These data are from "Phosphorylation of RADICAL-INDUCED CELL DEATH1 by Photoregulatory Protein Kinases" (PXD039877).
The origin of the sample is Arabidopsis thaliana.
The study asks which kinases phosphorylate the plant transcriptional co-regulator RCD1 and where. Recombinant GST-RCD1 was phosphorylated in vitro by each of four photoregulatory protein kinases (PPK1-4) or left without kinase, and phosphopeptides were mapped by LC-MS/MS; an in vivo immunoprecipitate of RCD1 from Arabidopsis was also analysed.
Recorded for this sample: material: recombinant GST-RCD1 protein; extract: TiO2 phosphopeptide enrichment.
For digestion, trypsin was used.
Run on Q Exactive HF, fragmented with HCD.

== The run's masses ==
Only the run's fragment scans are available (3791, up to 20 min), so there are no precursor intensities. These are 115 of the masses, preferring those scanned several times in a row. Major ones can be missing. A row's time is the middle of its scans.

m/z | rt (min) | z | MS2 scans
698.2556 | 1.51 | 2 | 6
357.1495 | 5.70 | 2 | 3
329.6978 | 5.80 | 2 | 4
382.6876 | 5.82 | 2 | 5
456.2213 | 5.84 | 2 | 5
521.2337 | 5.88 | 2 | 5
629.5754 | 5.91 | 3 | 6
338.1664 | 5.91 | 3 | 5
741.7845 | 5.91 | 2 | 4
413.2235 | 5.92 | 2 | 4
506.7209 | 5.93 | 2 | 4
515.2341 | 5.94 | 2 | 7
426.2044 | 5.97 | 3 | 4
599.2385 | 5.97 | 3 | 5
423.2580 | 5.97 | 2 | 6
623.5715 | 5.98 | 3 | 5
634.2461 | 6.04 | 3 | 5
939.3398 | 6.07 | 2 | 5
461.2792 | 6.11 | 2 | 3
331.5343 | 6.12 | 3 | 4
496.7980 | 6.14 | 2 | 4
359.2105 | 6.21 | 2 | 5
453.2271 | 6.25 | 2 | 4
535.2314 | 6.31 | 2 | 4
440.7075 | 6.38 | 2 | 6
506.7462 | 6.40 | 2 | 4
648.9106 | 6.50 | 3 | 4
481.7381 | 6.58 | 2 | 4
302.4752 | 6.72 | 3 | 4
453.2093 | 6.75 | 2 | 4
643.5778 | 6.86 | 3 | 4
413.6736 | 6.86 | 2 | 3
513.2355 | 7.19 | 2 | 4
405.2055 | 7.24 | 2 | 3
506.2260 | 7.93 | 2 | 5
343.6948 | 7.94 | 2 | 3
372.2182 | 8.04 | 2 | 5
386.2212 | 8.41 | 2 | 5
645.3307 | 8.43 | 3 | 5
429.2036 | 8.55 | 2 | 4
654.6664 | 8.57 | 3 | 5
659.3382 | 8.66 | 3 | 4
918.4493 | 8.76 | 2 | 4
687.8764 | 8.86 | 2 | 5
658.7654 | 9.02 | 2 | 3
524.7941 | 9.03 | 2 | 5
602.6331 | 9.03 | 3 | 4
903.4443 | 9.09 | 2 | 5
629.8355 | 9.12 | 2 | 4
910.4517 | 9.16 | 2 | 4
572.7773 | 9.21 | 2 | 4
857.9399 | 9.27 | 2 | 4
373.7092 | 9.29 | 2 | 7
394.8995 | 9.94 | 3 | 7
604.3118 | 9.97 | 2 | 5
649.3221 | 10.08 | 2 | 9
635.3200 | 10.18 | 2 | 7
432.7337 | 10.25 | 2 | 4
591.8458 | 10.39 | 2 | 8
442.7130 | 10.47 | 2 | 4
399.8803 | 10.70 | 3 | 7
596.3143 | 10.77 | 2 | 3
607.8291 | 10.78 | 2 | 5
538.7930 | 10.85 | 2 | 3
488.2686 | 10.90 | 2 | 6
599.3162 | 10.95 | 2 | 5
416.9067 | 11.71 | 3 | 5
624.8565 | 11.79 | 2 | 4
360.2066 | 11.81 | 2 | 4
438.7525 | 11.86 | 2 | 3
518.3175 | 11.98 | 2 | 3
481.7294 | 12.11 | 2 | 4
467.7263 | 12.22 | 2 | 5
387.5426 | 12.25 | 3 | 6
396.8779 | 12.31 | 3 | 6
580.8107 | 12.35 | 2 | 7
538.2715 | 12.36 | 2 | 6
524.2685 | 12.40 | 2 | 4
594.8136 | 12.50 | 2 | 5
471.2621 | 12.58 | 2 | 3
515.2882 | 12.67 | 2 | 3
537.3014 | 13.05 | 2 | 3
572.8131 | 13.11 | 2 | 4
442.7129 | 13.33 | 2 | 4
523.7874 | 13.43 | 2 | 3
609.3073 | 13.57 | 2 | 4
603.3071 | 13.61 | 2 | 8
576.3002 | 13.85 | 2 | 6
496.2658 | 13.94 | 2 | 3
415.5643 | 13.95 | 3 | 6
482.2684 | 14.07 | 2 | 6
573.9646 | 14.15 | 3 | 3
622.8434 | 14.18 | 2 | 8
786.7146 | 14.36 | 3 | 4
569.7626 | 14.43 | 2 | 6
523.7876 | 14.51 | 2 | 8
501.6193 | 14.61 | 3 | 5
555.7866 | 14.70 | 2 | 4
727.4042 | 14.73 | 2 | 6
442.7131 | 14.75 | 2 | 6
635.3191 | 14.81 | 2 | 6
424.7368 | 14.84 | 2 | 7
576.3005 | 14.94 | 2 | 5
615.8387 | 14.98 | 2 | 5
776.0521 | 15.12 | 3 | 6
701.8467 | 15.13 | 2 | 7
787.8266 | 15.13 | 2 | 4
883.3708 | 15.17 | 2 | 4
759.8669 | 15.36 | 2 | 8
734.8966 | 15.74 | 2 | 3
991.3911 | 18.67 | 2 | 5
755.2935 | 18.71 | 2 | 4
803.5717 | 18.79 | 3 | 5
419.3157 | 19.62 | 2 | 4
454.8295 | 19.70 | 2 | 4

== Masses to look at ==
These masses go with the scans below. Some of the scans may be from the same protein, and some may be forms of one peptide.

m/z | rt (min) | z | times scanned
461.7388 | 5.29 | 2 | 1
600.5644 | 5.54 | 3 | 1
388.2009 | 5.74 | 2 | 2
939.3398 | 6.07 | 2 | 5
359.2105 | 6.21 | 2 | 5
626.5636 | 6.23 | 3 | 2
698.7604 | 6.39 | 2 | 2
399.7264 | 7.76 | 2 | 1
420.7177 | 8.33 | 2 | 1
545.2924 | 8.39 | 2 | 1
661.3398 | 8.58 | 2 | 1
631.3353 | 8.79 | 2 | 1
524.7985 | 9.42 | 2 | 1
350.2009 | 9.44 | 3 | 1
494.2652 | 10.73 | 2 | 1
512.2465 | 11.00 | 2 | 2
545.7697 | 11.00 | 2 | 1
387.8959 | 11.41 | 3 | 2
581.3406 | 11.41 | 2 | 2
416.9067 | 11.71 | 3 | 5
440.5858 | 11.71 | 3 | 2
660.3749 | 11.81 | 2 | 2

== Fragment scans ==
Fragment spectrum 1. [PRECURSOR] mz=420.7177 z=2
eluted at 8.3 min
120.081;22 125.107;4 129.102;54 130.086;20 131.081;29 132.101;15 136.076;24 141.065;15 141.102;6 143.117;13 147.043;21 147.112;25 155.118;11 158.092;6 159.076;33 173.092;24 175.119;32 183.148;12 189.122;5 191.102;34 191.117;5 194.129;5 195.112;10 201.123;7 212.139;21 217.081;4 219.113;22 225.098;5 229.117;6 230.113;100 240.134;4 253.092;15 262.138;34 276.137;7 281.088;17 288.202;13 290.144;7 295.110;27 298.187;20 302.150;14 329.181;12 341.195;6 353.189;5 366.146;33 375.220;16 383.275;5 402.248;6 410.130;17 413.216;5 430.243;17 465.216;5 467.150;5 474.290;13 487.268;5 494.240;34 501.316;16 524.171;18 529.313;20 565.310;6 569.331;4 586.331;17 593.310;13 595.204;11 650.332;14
Possible sequences:
#1 KM[Oxidation]FAVGTA | 0.95
From: Inactive poly [ADP-ribose] polymerase RCD1 (RCD1, Q8RY59)
Fragment assignments: [(230.113, "y3-H2O"), (494.240, "b4"), (191.102, "y2"), (366.146, "internal M[Oxidation]FA"), (173.092, "y2-H2O"), (120.081, "imm. F"), (212.139, "b2-CH4SO"), (529.313, "b5-CH4SO"), (430.243, "b4-CH4SO"), (586.331, "b6-CH4SO"), (650.332, "b6"), (593.310, "b5"), (329.181, "y4-H2O"), (276.137, "b2"), (465.216, "internal M[Oxidation]FAV")]

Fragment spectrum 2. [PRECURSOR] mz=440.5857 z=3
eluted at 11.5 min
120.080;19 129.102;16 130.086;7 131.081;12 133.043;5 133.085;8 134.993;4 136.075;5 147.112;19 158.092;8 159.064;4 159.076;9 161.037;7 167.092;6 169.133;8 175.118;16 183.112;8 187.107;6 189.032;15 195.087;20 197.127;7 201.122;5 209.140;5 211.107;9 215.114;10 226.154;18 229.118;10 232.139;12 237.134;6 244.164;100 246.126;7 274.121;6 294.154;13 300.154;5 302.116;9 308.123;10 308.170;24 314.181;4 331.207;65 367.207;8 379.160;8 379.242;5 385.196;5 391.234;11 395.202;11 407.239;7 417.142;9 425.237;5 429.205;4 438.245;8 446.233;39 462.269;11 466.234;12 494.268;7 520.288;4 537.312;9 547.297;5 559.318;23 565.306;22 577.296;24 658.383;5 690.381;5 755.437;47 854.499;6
Possible sequences:
#1 ASLGHVPVLDVGR | 0.99
From: Inactive poly [ADP-ribose] polymerase RCD1 (RCD1, Q8RY59)
Fragment assignments: [(244.164, "a3"), (331.207, "y3"), (755.437, "y7"), (446.233, "y4"), (308.170, "internal LGH"), (559.318, "y5"), (565.306, "b6"), (195.087, "internal GH"), (175.118, "y1"), (294.154, "internal GHV"), (232.139, "y2"), (466.234, "b5"), (131.081, "a2"), (395.202, "internal SLGH"), (229.118, "internal LD"), (215.114, "y2-NH3"), (159.076, "b2"), (537.312, "a6"), (169.133, "internal VP-CO"), (183.112, "internal SL-H2O"), (158.092, "y1-NH3"), (438.245, "a5"), (197.127, "internal VP"), (407.239, "internal LGHV"), (237.134, "internal HV"), (167.092, "internal GH-CO"), (854.499, "y8"), (425.237, "internal PVLD"), (201.122, "internal SL"), (547.297, "b6-H2O"), (658.383, "y6"), (209.140, "internal HV-CO"), (429.205, "y4-NH3"), (314.181, "y3-NH3")]

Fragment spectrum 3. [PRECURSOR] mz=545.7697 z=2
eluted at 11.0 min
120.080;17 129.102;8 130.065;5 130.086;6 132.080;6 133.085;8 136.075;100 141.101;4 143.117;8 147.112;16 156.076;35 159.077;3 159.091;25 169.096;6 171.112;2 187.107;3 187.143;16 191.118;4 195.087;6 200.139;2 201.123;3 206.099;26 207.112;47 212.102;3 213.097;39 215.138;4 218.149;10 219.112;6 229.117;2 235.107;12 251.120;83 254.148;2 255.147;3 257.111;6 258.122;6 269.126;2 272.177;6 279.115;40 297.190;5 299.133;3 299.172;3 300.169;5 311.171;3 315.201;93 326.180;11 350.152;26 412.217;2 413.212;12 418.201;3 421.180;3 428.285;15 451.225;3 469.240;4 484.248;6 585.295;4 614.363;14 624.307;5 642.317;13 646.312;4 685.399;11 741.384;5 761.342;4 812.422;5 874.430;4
Possible sequences:
#1 MFAVGTASLGH | 0.99
From: Inactive poly [ADP-ribose] polymerase RCD1 (RCD1, Q8RY59)
Fragment assignments: [(251.120, "a2"), (279.115, "b2"), (213.097, "y2"), (156.076, "y1"), (350.152, "b3"), (120.080, "imm. F"), (642.317, "y7"), (413.212, "y4"), (326.180, "y3"), (195.087, "y2-H2O"), (484.248, "y5"), (812.422, "y9"), (741.384, "y8"), (624.307, "y7-H2O"), (585.295, "y6")]

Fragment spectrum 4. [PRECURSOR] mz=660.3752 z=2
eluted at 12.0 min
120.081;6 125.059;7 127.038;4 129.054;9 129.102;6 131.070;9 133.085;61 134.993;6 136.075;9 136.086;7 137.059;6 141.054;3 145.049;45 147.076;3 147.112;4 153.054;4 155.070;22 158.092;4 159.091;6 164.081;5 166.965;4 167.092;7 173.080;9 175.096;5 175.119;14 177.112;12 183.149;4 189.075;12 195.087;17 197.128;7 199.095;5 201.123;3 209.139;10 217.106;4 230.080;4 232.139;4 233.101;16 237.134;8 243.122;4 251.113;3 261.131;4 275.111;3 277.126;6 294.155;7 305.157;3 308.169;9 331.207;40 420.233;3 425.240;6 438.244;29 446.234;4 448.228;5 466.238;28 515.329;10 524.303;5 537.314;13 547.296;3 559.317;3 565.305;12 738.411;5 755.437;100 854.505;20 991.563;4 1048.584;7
The same neutral mass as scan 2, at another charge and at about the same time. Shared peaks include that scan's b6, y1, y2, y3, y4, y5, y7 and y8.
Possible sequences:
#1 ASLGHVPVLDVGR | 0.99
From: Inactive poly [ADP-ribose] polymerase RCD1 (RCD1, Q8RY59)
Fragment assignments: [(755.437, "y7"), (331.207, "y3"), (438.244, "a5"), (466.238, "b5"), (854.505, "y8"), (175.119, "y1"), (537.314, "a6"), (565.305, "b6"), (308.169, "internal LGH"), (294.155, "internal GHV"), (1048.584, "y10"), (425.240, "internal PVLD"), (448.228, "b5-H2O"), (738.411, "y7-NH3"), (524.303, "internal PVLDV"), (158.092, "y1-NH3"), (446.234, "y4"), (991.563, "y9"), (232.139, "y2"), (547.296, "b6-H2O"), (559.317, "y5")]

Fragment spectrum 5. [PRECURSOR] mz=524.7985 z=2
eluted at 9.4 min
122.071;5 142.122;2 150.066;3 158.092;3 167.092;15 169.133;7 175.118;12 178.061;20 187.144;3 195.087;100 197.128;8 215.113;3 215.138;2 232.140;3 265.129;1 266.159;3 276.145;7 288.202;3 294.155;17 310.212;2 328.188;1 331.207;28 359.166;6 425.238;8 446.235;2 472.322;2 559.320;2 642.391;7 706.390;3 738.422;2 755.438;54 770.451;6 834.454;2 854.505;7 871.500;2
Against scan 2, the neutral mass is about 271.15 Da lighter. Shared peaks include scan 2's y1, y2, y3, y4, y5, y7 and y8. Moved by the same mass: scan 2's b5 to 195.087 (b2 here), b6 to 294.155 (b3 here).
Possible sequences:
#1 GHVPVLDVGR | 0.99
From: Inactive poly [ADP-ribose] polymerase RCD1 (RCD1, Q8RY59)
Fragment assignments: [(195.087, "b2"), (755.438, "y7"), (331.207, "y3"), (294.155, "b3"), (167.092, "a2"), (175.118, "y1"), (425.238, "internal PVLD"), (197.128, "internal VP"), (169.133, "internal VP-CO"), (276.145, "b3-H2O"), (854.505, "y8"), (215.113, "y2-NH3"), (158.092, "y1-NH3"), (232.140, "y2"), (266.159, "a3"), (559.320, "y5"), (446.235, "y4"), (310.212, "internal PVL"), (328.188, "internal VLD")]

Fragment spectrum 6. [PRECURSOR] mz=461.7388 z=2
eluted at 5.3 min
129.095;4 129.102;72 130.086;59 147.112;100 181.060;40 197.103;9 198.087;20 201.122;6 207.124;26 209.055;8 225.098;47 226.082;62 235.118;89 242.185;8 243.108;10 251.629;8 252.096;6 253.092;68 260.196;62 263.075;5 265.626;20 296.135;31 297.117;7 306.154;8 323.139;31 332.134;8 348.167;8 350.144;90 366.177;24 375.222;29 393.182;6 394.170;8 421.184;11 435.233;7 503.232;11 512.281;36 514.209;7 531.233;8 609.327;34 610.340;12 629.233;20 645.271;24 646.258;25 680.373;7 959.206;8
Possible sequences:
#1 QNAPHDIK | 0.99
From: Inactive poly [ADP-ribose] polymerase RCD1 (RCD1, Q8RY59)
Fragment assignments: [(147.112, "y1"), (350.144, "internal PHD"), (235.118, "internal PH"), (129.102, "y1-H2O"), (253.092, "internal HD"), (260.196, "y2"), (226.082, "b2-NH3"), (130.086, "y1-NH3"), (225.098, "b2-H2O"), (512.281, "y4"), (296.135, "b3-H2O"), (323.139, "b6-H2O++"), (375.222, "y3"), (207.124, "internal PH-CO"), (646.258, "b6-NH3"), (645.271, "b6-H2O"), (366.177, "internal HDI"), (265.626, "b5-H2O++"), (421.184, "internal APHD"), (243.108, "b2"), (394.170, "b4-NH3"), (531.233, "b5-NH3"), (306.154, "internal APH"), (242.185, "y2-H2O"), (297.117, "b3-NH3"), (680.373, "y6"), (393.182, "b4-H2O")]

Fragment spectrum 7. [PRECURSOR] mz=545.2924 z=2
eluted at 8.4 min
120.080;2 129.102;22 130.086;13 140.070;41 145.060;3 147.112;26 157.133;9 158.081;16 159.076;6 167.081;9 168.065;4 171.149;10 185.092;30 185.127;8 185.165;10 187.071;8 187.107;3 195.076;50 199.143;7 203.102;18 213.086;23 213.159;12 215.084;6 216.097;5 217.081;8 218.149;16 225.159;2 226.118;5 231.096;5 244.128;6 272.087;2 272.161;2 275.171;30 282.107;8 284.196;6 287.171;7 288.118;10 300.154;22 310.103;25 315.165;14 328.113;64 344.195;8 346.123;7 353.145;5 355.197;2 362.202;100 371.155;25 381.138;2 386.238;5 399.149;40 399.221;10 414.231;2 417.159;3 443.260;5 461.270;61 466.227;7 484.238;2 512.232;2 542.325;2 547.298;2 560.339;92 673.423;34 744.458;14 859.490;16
Possible sequences:
#1 ETDAIVVSGAK | 0.99
From: Inactive poly [ADP-ribose] polymerase RCD1 (RCD1, Q8RY59)
Fragment assignments: [(362.202, "y4"), (560.339, "y6"), (328.113, "b3-H2O"), (461.270, "y5"), (399.149, "b4-H2O"), (673.423, "y7"), (275.171, "y3"), (147.112, "y1"), (213.086, "b2-H2O"), (300.154, "internal DAI"), (129.102, "y1-H2O"), (203.102, "a2"), (218.149, "y2"), (859.490, "y9"), (744.458, "y8"), (315.165, "internal VSGA"), (130.086, "y1-NH3"), (213.159, "internal IV"), (288.118, "internal TDA"), (171.149, "internal VV-CO"), (399.221, "internal DAIV"), (185.165, "internal IV-CO"), (157.133, "internal AI-CO"), (344.195, "y4-H2O"), (185.127, "internal AI"), (187.071, "internal DA"), (217.081, "internal TD"), (346.123, "b3"), (199.143, "internal VV"), (284.196, "internal AIV"), (159.076, "internal DA-CO"), (244.128, "internal VSG"), (231.096, "b2"), (216.097, "internal SGA"), (443.260, "y5-H2O"), (226.118, "internal VSG-H2O"), (187.107, "internal VS"), (417.159, "b4"), (145.060, "internal SG"), (272.161, "y6-NH3++"), (512.232, "b5-H2O"), (542.325, "y6-H2O")]

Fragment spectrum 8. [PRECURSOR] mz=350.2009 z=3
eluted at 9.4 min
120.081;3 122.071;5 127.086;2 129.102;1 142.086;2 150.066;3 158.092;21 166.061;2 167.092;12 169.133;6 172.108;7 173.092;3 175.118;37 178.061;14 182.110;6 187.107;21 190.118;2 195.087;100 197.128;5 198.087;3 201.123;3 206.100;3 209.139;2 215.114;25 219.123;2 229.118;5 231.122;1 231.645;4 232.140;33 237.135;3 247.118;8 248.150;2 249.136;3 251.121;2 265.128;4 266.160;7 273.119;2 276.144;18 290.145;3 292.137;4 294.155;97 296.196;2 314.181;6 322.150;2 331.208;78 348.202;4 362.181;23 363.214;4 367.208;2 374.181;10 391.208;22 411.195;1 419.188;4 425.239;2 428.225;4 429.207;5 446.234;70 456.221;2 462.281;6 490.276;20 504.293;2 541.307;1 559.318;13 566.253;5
Same neutral mass as scan 5, in a different charge state and at about the same time. Recurring here: scan 5's b2, b3, y1, y2, y3, y4 and y5.
Possible sequences:
#1 GHVPVLDVGR | 0.99
From: Inactive poly [ADP-ribose] polymerase RCD1 (RCD1, Q8RY59)
Fragment assignments: [(195.087, "b2"), (294.155, "b3"), (331.208, "y3"), (446.234, "y4"), (175.118, "y1"), (232.140, "y2"), (215.114, "y2-NH3"), (391.208, "b4"), (158.092, "y1-NH3"), (490.276, "b5"), (276.144, "b3-H2O"), (559.318, "y5"), (167.092, "a2"), (266.160, "a3"), (314.181, "y3-NH3"), (462.281, "a5"), (169.133, "internal VP-CO"), (429.207, "y4-NH3"), (229.118, "internal LD"), (197.128, "internal VP"), (363.214, "a4"), (428.225, "y4-H2O"), (201.123, "internal LD-CO"), (237.135, "internal HV"), (425.239, "internal PVLD"), (296.196, "internal VPV"), (209.139, "internal HV-CO"), (541.307, "y5-H2O")]

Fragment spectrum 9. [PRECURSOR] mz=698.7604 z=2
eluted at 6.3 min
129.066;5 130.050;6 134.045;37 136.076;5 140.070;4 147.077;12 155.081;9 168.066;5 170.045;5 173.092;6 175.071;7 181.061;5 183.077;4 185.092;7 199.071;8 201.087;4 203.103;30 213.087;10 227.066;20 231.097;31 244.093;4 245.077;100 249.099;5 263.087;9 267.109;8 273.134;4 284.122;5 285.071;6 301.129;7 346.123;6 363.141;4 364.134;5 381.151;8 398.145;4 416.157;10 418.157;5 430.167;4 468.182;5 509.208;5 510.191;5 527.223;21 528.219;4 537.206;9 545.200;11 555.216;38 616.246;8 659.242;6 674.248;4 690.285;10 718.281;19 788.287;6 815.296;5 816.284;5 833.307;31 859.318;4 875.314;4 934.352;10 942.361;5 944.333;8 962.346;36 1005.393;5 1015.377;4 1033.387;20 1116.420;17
Possible sequences:
#1 SSNEHYDEATED | 0.99
From: Inactive poly [ADP-ribose] polymerase RCD1 (RCD1, Q8RY59)
Fragment assignments: [(245.077, "y2-H2O"), (555.216, "b5"), (134.045, "y1"), (962.346, "b8"), (231.097, "internal TE"), (833.307, "b7"), (203.103, "internal TE-CO"), (527.223, "a5"), (1033.387, "b9"), (718.281, "b6"), (1116.420, "b10-H2O"), (147.077, "a2"), (545.200, "internal EHYD"), (416.157, "internal HYD"), (934.352, "a8"), (690.285, "a6"), (213.087, "internal TE-H2O"), (537.206, "b5-H2O"), (155.081, "internal AT-H2O"), (263.087, "y2"), (267.109, "internal EH"), (381.151, "internal NEH"), (944.333, "b8-H2O"), (175.071, "b2"), (301.129, "internal HY"), (346.123, "y3-H2O"), (173.092, "internal AT"), (136.076, "imm. Y"), (468.182, "internal SNEH"), (816.284, "b7-NH3"), (364.134, "y3"), (1005.393, "a9"), (418.157, "b4"), (815.296, "b7-H2O"), (249.099, "internal EH-H2O"), (1015.377, "b9-H2O"), (183.077, "internal EA-H2O"), (273.134, "internal HY-CO"), (244.093, "internal NE"), (201.087, "internal EA"), (363.141, "internal NEH-H2O")]

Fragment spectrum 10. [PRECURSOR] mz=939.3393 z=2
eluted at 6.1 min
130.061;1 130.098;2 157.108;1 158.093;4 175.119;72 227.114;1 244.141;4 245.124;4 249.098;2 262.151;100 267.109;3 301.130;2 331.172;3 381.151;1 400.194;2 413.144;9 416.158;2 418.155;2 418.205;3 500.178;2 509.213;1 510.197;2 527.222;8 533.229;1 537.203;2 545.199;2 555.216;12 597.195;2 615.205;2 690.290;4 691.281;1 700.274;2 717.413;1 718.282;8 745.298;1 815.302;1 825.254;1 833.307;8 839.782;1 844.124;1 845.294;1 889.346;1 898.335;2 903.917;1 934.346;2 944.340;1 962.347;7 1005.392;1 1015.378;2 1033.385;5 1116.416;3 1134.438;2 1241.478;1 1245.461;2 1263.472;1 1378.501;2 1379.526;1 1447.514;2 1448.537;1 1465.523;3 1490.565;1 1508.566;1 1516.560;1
Against scan 9, the neutral mass is about 481.16 Da heavier. The peaks in common include that scan's b4, b5, b6, b7, b8 and b9. Shifted by that mass: that scan's y1 to 615.205 (y5 here), y3 to 845.294 (y7 here).
Possible sequences:
#1 SSNEHYDEATEDSC[Trioxidation]SR | 0.90
From: Inactive poly [ADP-ribose] polymerase RCD1 (RCD1, Q8RY59)
Fragment assignments: [(262.151, "y2"), (175.119, "y1"), (555.216, "b5"), (413.144, "y3"), (527.222, "a5"), (833.307, "b7"), (718.282, "b6"), (962.347, "b8"), (1033.385, "b9"), (158.093, "y1-NH3"), (244.141, "y2-H2O"), (245.124, "y2-NH3"), (1116.416, "b10-H2O"), (267.109, "internal EH"), (1465.523, "b13"), (1447.514, "b13-H2O"), (1378.501, "b12"), (1134.438, "b10"), (416.158, "internal HYD"), (537.203, "b5-H2O"), (500.178, "y4"), (545.199, "internal EHYD"), (615.205, "y5"), (597.195, "y5-H2O"), (301.130, "internal HY"), (1015.378, "b9-H2O"), (249.098, "internal EH-H2O"), (418.155, "b4"), (700.274, "b6-H2O"), (1245.461, "b11-H2O"), (1263.472, "b11"), (815.302, "b7-H2O"), (845.294, "y7"), (944.340, "b8-H2O"), (381.151, "internal NEH"), (157.108, "y1-H2O"), (1005.392, "a9")]

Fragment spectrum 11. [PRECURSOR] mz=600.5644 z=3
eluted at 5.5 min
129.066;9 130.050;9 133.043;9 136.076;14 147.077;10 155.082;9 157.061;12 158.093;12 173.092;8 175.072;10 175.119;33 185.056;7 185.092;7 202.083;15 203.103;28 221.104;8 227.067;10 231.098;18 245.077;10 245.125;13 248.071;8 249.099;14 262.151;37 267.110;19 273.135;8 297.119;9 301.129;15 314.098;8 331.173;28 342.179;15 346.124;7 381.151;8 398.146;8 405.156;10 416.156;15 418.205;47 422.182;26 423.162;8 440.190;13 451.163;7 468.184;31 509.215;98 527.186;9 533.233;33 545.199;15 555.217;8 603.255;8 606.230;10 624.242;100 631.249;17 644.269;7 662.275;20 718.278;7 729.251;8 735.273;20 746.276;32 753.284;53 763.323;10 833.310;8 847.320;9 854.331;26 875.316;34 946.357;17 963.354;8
Relative to scan 10, the neutral mass is about 77.99 Da lighter. Recurring here: scan 10's y1 and y2. Moved by the same mass: that scan's y4 to 422.182 (y3 here).
Possible sequences:
#1 SNEHYDEATEDSC[Carbamidomethyl]SR | 0.99
From: Inactive poly [ADP-ribose] polymerase RCD1 (RCD1, Q8RY59)
Fragment assignments: [(624.242, "y5"), (509.215, "y4"), (753.284, "y6"), (262.151, "y2"), (875.316, "b7"), (175.119, "y1"), (746.276, "b6"), (468.184, "b4"), (203.103, "internal TE-CO"), (854.331, "y7"), (422.182, "y3"), (267.110, "internal EH"), (231.098, "internal TE"), (946.357, "b8"), (631.249, "b5"), (202.083, "b2"), (545.199, "internal EHYD"), (416.156, "internal HYD"), (301.129, "internal HY"), (136.076, "imm. Y"), (249.099, "internal EH-H2O"), (440.190, "a4"), (245.125, "y2-NH3"), (158.093, "y1-NH3"), (405.156, "y3-NH3"), (245.077, "internal DE"), (227.067, "internal DE-H2O"), (606.230, "y5-H2O"), (155.082, "internal AT-H2O"), (133.043, "imm. C(cam)"), (847.320, "a7"), (603.255, "a5"), (314.098, "b3-NH3"), (273.135, "internal HY-CO"), (381.151, "internal NEH"), (729.251, "b6-NH3"), (173.092, "internal AT"), (248.071, "internal SC[Carbamidomethyl]"), (718.278, "a6"), (185.056, "b2-NH3"), (346.124, "internal TED"), (451.163, "b4-NH3")]

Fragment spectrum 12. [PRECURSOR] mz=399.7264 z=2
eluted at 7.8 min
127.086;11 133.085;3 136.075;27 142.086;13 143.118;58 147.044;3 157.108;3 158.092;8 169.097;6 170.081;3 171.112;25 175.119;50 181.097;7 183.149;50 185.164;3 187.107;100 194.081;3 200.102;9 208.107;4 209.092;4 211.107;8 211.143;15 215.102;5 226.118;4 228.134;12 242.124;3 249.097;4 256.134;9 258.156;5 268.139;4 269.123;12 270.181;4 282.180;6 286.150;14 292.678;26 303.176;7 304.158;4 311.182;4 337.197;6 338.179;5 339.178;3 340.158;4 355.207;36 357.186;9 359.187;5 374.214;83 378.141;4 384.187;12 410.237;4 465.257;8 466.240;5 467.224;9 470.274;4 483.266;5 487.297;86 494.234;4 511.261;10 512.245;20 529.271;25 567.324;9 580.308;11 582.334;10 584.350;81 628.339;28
Possible sequences:
#1 DVPLAQR | 0.99
From: Inactive poly [ADP-ribose] polymerase RCD1 (RCD1, Q8RY59)
Fragment assignments: [(187.107, "a2"), (487.297, "y4"), (374.214, "y3"), (584.350, "y5"), (175.119, "y1"), (183.149, "internal PL-CO"), (292.678, "y5++"), (211.143, "internal PL"), (286.150, "y2-NH3"), (567.324, "y5-NH3"), (200.102, "internal AQ"), (357.186, "y3-NH3"), (158.092, "y1-NH3"), (303.176, "y2"), (282.180, "internal PLA"), (215.102, "b2"), (470.274, "y4-NH3"), (410.237, "internal PLAQ"), (157.108, "y1-H2O")]

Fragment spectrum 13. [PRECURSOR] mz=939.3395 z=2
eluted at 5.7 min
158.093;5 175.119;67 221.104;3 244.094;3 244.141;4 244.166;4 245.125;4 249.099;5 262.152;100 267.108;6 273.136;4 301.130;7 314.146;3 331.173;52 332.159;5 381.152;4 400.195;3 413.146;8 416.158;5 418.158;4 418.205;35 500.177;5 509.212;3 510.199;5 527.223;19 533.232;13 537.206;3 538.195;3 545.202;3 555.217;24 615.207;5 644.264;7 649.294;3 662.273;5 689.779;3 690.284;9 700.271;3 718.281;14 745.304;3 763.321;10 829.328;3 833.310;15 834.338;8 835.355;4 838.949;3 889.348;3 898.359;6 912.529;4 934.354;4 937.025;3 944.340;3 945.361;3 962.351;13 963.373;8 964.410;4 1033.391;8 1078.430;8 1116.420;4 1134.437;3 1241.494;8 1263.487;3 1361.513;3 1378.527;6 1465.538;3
Same precursor as scan 10 and at about the same time. Recurring here: that scan's b10, b11, b13, y1, y2, y3, y4 and y5.
Possible sequences:
#1 SSNEHYDEATEDSC[Trioxidation]SR | 0.90
From: Inactive poly [ADP-ribose] polymerase RCD1 (RCD1, Q8RY59)
Fragment assignments: [(262.152, "y2"), (175.119, "y1"), (555.217, "b5"), (527.223, "a5"), (833.310, "b7"), (718.281, "b6"), (962.351, "b8"), (690.284, "a6"), (1033.391, "b9"), (413.146, "y3"), (301.130, "internal HY"), (267.108, "internal EH"), (615.207, "y5"), (416.158, "internal HYD"), (249.099, "internal EH-H2O"), (500.177, "y4"), (158.093, "y1-NH3"), (381.152, "internal NEH"), (1116.420, "b10-H2O"), (244.141, "y2-H2O"), (934.354, "a8"), (245.125, "y2-NH3"), (418.158, "b4"), (273.136, "internal HY-CO"), (1263.487, "b11"), (537.206, "b5-H2O"), (700.271, "b6-H2O"), (244.094, "internal NE"), (944.340, "b8-H2O"), (538.195, "b5-NH3"), (1134.437, "b10"), (545.202, "internal EHYD"), (1465.538, "b13")]

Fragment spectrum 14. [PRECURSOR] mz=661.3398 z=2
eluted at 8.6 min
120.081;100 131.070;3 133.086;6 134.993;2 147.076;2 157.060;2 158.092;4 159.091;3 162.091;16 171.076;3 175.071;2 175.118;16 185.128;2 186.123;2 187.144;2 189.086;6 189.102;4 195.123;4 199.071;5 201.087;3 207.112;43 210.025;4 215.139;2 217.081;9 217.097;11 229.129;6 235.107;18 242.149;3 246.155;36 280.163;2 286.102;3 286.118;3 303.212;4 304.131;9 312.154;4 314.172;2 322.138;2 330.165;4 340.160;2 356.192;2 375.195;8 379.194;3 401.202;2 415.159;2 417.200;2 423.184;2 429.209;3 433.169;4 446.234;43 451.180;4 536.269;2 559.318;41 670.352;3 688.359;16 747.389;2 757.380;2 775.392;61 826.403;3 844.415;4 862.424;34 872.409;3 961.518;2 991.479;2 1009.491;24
Possible sequences:
#1 VGRFSSEIAEAR | 0.90
From: Inactive poly [ADP-ribose] polymerase RCD1 (RCD1, Q8RY59)
Fragment assignments: [(120.081, "imm. F"), (775.392, "y7"), (446.234, "y4"), (207.112, "internal FS-CO"), (559.318, "y5"), (246.155, "y2"), (862.424, "y8"), (1009.491, "y9"), (235.107, "internal FS"), (688.359, "y6"), (175.118, "y1"), (217.097, "internal FS-H2O"), (217.081, "internal SE"), (375.195, "y3"), (229.129, "y2-NH3"), (189.086, "internal SE-CO"), (199.071, "internal SE-H2O"), (312.154, "internal SEI-H2O"), (844.415, "y8-H2O"), (451.180, "internal FSSE"), (330.165, "internal SEI"), (158.092, "y1-NH3"), (670.352, "y6-H2O"), (429.209, "y4-NH3"), (379.194, "y7-H2O++"), (201.087, "internal AE"), (757.380, "y7-H2O"), (314.172, "internal EIA"), (157.060, "internal SS-H2O"), (175.071, "internal SS"), (322.138, "internal FSS"), (185.128, "internal IA"), (417.200, "internal SSEI"), (401.202, "internal SEIA"), (991.479, "y9-H2O"), (147.076, "internal SS-CO")]

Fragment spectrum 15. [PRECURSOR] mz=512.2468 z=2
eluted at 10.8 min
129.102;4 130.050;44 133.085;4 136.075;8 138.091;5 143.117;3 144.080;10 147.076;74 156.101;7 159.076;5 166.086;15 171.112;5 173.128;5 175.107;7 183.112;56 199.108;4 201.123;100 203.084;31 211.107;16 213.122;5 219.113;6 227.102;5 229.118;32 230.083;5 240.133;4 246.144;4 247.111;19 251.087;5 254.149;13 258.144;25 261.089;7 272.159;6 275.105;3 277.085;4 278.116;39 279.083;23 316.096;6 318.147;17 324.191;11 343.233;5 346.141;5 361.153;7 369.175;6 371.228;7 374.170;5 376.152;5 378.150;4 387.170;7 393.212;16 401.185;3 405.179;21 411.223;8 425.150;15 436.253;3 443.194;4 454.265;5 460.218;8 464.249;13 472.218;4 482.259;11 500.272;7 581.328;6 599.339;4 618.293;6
Possible sequences:
#1 EVLSAVM[Oxidation]MQ | 0.98
From: Inactive poly [ADP-ribose] polymerase RCD1 (RCD1, Q8RY59)
Fragment assignments: [(201.123, "a2"), (147.076, "y1"), (130.050, "y1-NH3"), (278.116, "y2"), (229.118, "b2"), (258.144, "internal SAV"), (279.083, "internal M[Oxidation]M"), (405.179, "internal SAVM[Oxidation]"), (247.111, "internal VM[Oxidation]"), (318.147, "internal AVM[Oxidation]"), (211.107, "b2-H2O"), (425.150, "y3"), (254.149, "internal LSA-H2O"), (324.191, "b3-H2O"), (482.259, "b5-H2O"), (411.223, "b4-H2O"), (460.218, "y4-CH4SO"), (500.272, "b5"), (371.228, "internal VLSA"), (261.089, "y2-NH3"), (361.153, "y3-CH4SO"), (272.159, "internal LSA"), (618.293, "y6-CH4SO"), (581.328, "b6-H2O"), (251.087, "internal M[Oxidation]M-CO"), (159.076, "internal SA"), (171.112, "internal AV"), (378.150, "internal VM[Oxidation]M"), (240.133, "internal SAV-H2O"), (599.339, "b6"), (143.117, "internal AV-CO")]

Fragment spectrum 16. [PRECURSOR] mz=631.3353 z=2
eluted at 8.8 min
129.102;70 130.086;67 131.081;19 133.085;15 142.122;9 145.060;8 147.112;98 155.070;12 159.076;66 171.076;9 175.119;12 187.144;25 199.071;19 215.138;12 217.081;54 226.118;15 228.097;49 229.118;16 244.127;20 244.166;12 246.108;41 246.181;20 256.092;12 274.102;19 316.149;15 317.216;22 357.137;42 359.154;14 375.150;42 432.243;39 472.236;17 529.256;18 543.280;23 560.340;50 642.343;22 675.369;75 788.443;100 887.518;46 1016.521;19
Possible sequences:
#1 TGSEVLDKDAVK | 0.99
From: Inactive poly [ADP-ribose] polymerase RCD1 (RCD1, Q8RY59)
Fragment assignments: [(788.443, "y7"), (147.112, "y1"), (675.369, "y6"), (129.102, "y1-H2O"), (130.086, "y1-NH3"), (159.076, "b2"), (217.081, "internal SE"), (560.340, "y5"), (228.097, "b3-H2O"), (887.518, "y8"), (357.137, "b4-H2O"), (375.150, "b4"), (246.108, "b3"), (432.243, "y4"), (317.216, "y3"), (246.181, "y2"), (244.127, "internal DK"), (131.081, "a2"), (199.071, "internal SE-H2O"), (274.102, "internal GSE"), (472.236, "internal LDKD"), (229.118, "internal EV"), (316.149, "internal SEV"), (359.154, "internal DKD"), (256.092, "internal GSE-H2O"), (145.060, "internal GS")]

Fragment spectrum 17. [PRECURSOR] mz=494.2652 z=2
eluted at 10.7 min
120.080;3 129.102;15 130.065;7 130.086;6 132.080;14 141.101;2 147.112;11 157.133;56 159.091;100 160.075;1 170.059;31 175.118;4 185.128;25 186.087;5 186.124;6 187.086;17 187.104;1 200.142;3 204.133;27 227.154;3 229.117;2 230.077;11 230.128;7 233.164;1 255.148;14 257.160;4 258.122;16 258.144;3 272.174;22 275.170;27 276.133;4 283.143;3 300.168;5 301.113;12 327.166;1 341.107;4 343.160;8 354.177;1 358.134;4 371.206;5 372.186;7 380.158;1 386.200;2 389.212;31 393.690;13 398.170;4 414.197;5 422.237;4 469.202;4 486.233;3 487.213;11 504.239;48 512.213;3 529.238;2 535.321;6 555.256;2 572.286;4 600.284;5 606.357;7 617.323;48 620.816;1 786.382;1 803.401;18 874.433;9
Possible sequences:
#1 LAWIDNAGK | 0.99
From: Inactive poly [ADP-ribose] polymerase RCD1 (RCD1, Q8RY59)
Fragment assignments: [(159.091, "imm. W"), (157.133, "a2"), (617.323, "y6"), (504.239, "y5"), (389.212, "y4"), (275.170, "y3"), (204.133, "y2"), (185.128, "b2"), (272.174, "internal WI-CO"), (803.401, "y7"), (258.122, "internal AW"), (129.102, "y1-H2O"), (393.690, "y7-NH3++"), (301.113, "internal DNA"), (487.213, "y5-NH3"), (147.112, "y1"), (230.077, "internal DN"), (874.433, "y8"), (343.160, "internal IDN"), (230.128, "internal AW-CO"), (372.186, "y4-NH3"), (186.124, "y2-H2O"), (130.086, "y1-NH3"), (300.168, "internal WI"), (414.197, "internal IDNA"), (371.206, "b3"), (186.087, "internal NA"), (358.134, "internal DNAG"), (257.160, "y3-H2O"), (486.233, "y5-H2O"), (258.144, "y3-NH3"), (229.117, "internal ID"), (529.238, "internal WIDN"), (786.382, "y7-NH3")]

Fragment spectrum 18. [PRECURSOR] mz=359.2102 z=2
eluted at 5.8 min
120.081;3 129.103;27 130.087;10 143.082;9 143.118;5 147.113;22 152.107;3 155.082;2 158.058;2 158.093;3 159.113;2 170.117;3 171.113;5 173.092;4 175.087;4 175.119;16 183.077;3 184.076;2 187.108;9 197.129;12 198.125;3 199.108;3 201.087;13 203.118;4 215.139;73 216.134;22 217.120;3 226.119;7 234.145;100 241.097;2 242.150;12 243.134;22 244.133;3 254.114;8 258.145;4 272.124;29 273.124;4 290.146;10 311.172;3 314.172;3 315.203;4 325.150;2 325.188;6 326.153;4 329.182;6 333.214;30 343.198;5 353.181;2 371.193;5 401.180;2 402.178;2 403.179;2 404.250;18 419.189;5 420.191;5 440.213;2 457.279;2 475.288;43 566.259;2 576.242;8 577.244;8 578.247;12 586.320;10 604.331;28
Possible sequences:
#1 LEAAVSK | 0.99
From: Inactive poly [ADP-ribose] polymerase RCD1 (RCD1, Q8RY59)
Fragment assignments: [(234.145, "y2"), (215.139, "a2"), (475.288, "y5"), (333.214, "y3"), (272.124, "internal EAA"), (604.331, "y6"), (129.103, "y1-H2O"), (243.134, "b2"), (216.134, "y2-H2O"), (147.113, "y1"), (404.250, "y4"), (201.087, "internal EA"), (242.150, "internal AAV"), (586.320, "y6-H2O"), (130.087, "y1-NH3"), (187.108, "internal VS"), (143.082, "internal AA"), (254.114, "internal EAA-H2O"), (329.182, "internal AAVS"), (171.113, "internal AV"), (143.118, "internal AV-CO"), (371.193, "internal EAAV"), (258.145, "internal AVS"), (173.092, "internal EA-CO"), (315.203, "y3-H2O"), (314.172, "b3"), (183.077, "internal EA-H2O"), (217.120, "y2-NH3"), (457.279, "y5-H2O"), (159.113, "internal VS-CO")]

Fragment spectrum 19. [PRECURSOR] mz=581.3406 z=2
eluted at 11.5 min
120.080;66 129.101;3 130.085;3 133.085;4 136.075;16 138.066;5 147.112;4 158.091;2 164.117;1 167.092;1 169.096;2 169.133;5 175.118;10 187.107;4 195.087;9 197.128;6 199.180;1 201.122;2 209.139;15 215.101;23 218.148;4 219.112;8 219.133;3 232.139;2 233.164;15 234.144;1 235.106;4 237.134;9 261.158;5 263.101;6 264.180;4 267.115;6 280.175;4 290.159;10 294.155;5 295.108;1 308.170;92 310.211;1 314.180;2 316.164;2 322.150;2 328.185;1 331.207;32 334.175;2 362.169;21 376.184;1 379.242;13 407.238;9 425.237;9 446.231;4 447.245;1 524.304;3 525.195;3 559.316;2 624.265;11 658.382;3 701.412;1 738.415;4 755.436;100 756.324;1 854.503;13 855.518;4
Relative to scan 5, the neutral mass is about 113.08 Da heavier. The peaks in common include that scan's y1, y2, y3, y4, y5, y7 and y8. Moved by the same mass: scan 5's b2 to 308.170 (b3 here), b3 to 407.238 (b4 here).
Possible sequences:
#1 LGHVPVLDVGR | 0.99
From: Inactive poly [ADP-ribose] polymerase RCD1 (RCD1, Q8RY59)
Fragment assignments: [(755.436, "y7"), (308.170, "b3"), (331.207, "y3"), (215.101, "internal DV"), (209.139, "internal HV-CO"), (379.242, "a4"), (854.503, "y8"), (290.159, "b3-H2O"), (175.118, "y1"), (407.238, "b4"), (425.237, "internal PVLD"), (195.087, "internal GH"), (237.134, "internal HV"), (197.128, "internal VP"), (169.133, "internal VP-CO"), (294.155, "internal GHV"), (738.415, "y7-NH3"), (446.231, "y4"), (280.175, "a3"), (187.107, "internal DV-CO"), (524.304, "internal PVLDV"), (658.382, "y6"), (559.316, "y5"), (158.091, "y1-NH3"), (232.139, "y2"), (314.180, "y3-NH3"), (310.211, "internal PVL"), (328.185, "internal VLD"), (167.092, "internal GH-CO")]

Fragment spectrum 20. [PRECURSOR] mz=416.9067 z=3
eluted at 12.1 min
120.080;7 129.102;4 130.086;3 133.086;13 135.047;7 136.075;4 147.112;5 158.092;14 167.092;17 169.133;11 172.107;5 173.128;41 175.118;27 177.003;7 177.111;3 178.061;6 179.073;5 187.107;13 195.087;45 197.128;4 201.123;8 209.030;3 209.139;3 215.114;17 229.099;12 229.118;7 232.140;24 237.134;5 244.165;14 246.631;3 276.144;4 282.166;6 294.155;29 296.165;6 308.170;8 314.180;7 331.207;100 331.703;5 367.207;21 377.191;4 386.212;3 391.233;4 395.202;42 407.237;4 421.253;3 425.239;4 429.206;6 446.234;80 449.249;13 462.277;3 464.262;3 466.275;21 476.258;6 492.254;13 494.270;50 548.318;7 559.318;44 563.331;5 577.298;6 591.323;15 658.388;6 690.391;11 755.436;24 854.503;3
Compared with scan 2, the neutral mass is about 71.04 Da lighter. Recurring here: scan 2's y1, y2, y3, y4, y5, y6, y7 and y8. Shifted by that mass: that scan's b5 to 395.202 (b4 here), b6 to 494.270 (b5 here).
Possible sequences:
#1 SLGHVPVLDVGR | 0.99
From: Inactive poly [ADP-ribose] polymerase RCD1 (RCD1, Q8RY59)
Fragment assignments: [(331.207, "y3"), (446.234, "y4"), (494.270, "b5"), (195.087, "internal GH"), (559.318, "y5"), (395.202, "b4"), (173.128, "a2"), (294.155, "internal GHV"), (175.118, "y1"), (232.140, "y2"), (755.436, "y7"), (367.207, "a4"), (466.275, "a5"), (215.114, "y2-NH3"), (167.092, "internal GH-CO"), (591.323, "b6"), (158.092, "y1-NH3"), (690.391, "b7"), (169.133, "internal VP-CO"), (308.170, "internal LGH"), (201.123, "b2"), (229.118, "internal LD"), (314.180, "y3-NH3"), (296.165, "b6++"), (658.388, "y6"), (476.258, "b5-H2O"), (429.206, "y4-NH3"), (563.331, "a6"), (237.134, "internal HV"), (407.237, "internal LGHV"), (377.191, "b4-H2O"), (197.128, "internal VP"), (425.239, "internal PVLD"), (209.139, "internal HV-CO"), (854.503, "y8")]

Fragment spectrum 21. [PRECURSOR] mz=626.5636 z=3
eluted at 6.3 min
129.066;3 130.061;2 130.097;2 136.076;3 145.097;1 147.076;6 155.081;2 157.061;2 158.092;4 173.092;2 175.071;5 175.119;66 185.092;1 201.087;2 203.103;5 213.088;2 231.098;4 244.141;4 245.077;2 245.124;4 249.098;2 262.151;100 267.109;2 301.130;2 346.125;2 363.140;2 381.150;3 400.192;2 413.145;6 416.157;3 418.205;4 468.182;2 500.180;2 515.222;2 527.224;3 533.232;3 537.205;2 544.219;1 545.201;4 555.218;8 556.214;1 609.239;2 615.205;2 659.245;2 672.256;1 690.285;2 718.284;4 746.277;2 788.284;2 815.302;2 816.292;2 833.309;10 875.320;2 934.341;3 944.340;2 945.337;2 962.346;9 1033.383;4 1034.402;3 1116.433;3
Same neutral mass as scan 13, in a different charge state. Recurring here: scan 13's b7, b8, b9, y1, y2, y3, y4 and y5.
Possible sequences:
#1 SSNEHYDEATEDSC[Trioxidation]SR | 0.90
From: Inactive poly [ADP-ribose] polymerase RCD1 (RCD1, Q8RY59)
Fragment assignments: [(262.151, "y2"), (175.119, "y1"), (833.309, "b7"), (962.346, "b8"), (555.218, "b5"), (413.145, "y3"), (147.076, "a2"), (175.071, "b2"), (203.103, "internal TE-CO"), (1033.383, "b9"), (158.092, "y1-NH3"), (244.141, "y2-H2O"), (245.124, "y2-NH3"), (545.201, "internal EHYD"), (231.098, "internal TE"), (718.284, "b6"), (527.224, "a5"), (136.076, "imm. Y"), (1116.433, "b10-H2O"), (381.150, "internal NEH"), (416.157, "internal HYD"), (500.180, "y4"), (173.092, "internal AT"), (537.205, "b5-H2O"), (690.285, "a6"), (468.182, "internal SNEH"), (945.337, "b8-NH3"), (249.098, "internal EH-H2O"), (346.125, "internal TED"), (944.340, "b8-H2O"), (615.205, "y5"), (213.088, "internal TE-H2O"), (155.081, "internal AT-H2O"), (267.109, "internal EH"), (245.077, "internal DE"), (301.130, "internal HY"), (363.140, "internal NEH-H2O"), (815.302, "b7-H2O"), (816.292, "b7-NH3"), (201.087, "internal EA"), (157.061, "b2-H2O"), (544.219, "internal NEHY"), (145.097, "internal AT-CO")]

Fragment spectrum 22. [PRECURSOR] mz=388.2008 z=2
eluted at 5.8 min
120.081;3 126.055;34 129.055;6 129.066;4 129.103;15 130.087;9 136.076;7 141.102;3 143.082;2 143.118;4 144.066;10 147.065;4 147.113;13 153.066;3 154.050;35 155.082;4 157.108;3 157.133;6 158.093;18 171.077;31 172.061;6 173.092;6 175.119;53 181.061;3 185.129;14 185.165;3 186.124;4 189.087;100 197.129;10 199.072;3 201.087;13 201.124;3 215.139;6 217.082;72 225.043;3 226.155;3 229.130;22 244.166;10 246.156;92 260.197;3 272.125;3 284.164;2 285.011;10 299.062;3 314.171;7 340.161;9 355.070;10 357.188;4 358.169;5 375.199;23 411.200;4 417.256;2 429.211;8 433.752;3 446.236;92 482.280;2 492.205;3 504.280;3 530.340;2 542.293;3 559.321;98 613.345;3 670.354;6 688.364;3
Compared with scan 14, this peptide measures about 546.28 Da lighter. The peaks in common include that scan's y1, y2, y3, y4, y5 and y6.
Possible sequences:
#1 SEIAEAR | 0.99
From: Inactive poly [ADP-ribose] polymerase RCD1 (RCD1, Q8RY59)
Fragment assignments: [(189.087, "a2"), (559.321, "y5"), (246.156, "y2"), (446.236, "y4"), (217.082, "b2"), (175.119, "y1"), (375.199, "y3"), (229.130, "y2-NH3"), (158.093, "y1-NH3"), (185.129, "internal IA"), (201.087, "internal AE"), (429.211, "y4-NH3"), (314.171, "internal EIA"), (157.133, "internal IA-CO"), (173.092, "internal AE-CO"), (670.354, "y6-H2O"), (358.169, "y3-NH3"), (357.188, "y3-H2O"), (688.364, "y6"), (542.293, "y5-NH3"), (157.108, "y1-H2O"), (272.125, "internal AEA"), (199.072, "b2-H2O")]

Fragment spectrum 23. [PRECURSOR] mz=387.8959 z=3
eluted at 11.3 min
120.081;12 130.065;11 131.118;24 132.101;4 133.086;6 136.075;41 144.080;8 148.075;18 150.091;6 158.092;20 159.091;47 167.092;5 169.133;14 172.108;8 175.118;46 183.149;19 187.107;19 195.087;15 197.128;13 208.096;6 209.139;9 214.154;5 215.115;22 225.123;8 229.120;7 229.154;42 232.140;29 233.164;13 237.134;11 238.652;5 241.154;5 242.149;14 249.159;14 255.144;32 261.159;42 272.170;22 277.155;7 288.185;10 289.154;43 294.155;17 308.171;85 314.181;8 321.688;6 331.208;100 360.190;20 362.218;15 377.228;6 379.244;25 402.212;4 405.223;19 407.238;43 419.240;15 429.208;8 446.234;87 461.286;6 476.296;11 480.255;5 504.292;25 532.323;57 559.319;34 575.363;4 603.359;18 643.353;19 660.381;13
Same neutral mass as scan 19, at another charge and at about the same time. The peaks in common include scan 19's b3, b4, y1, y2, y3, y4 and y5.
Possible sequences:
#1 LGHVPVLDVGR | 0.99
From: Inactive poly [ADP-ribose] polymerase RCD1 (RCD1, Q8RY59)
Fragment assignments: [(331.208, "y3"), (446.234, "y4"), (308.171, "b3"), (175.118, "y1"), (407.238, "b4"), (559.319, "y5"), (232.140, "y2"), (504.292, "b5"), (379.244, "a4"), (215.115, "y2-NH3"), (158.092, "y1-NH3"), (603.359, "b6"), (294.155, "internal GHV"), (419.240, "y8-NH3++"), (195.087, "internal GH"), (169.133, "internal VP-CO"), (197.128, "internal VP"), (237.134, "internal HV"), (476.296, "a5"), (209.139, "internal HV-CO"), (429.208, "y4-NH3"), (314.181, "y3-NH3"), (229.120, "internal LD"), (167.092, "internal GH-CO"), (575.363, "a6")]

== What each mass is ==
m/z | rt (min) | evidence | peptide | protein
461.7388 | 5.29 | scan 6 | QNAPHDIK | RCD1
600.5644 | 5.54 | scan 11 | SNEHYDEATEDSC[Carbamidomethyl]SR | RCD1
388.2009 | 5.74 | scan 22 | SEIAEAR | RCD1
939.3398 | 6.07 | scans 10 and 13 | SSNEHYDEATEDSC[Trioxidation]SR | RCD1
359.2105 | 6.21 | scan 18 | LEAAVSK | RCD1
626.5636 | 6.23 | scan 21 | SSNEHYDEATEDSC[Trioxidation]SR | RCD1
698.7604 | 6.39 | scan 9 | SSNEHYDEATED | RCD1
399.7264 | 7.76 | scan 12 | DVPLAQR | RCD1
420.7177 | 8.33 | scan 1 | KM[Oxidation]FAVGTA | RCD1
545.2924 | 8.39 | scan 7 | ETDAIVVSGAK | RCD1
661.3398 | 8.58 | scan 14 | VGRFSSEIAEAR | RCD1
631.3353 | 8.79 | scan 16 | TGSEVLDKDAVK | RCD1
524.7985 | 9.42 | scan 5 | GHVPVLDVGR | RCD1
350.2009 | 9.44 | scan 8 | GHVPVLDVGR | RCD1
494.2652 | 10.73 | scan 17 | LAWIDNAGK | RCD1
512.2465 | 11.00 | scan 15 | EVLSAVM[Oxidation]MQ | RCD1
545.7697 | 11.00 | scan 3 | MFAVGTASLGH | RCD1
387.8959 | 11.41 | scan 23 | LGHVPVLDVGR | RCD1
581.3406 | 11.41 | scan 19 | LGHVPVLDVGR | RCD1
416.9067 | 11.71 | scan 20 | SLGHVPVLDVGR | RCD1
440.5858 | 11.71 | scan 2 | ASLGHVPVLDVGR | RCD1
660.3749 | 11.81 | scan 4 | ASLGHVPVLDVGR | RCD1

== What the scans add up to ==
- Scans 1, 2, 3, 4, 5, 6, 7, 8, 9, 10, 11, 12, 13, 14, 15, 16, 17, 18, 19, 20, 21, 22 and 23: 18 peptides of Inactive poly [ADP-ribose] polymerase RCD1 (RCD1, Q8RY59). These scans cover residues 151-159, 185-192, 223-245, 247-253, 256-266, 268-308 and 338-346 of its 589 residues.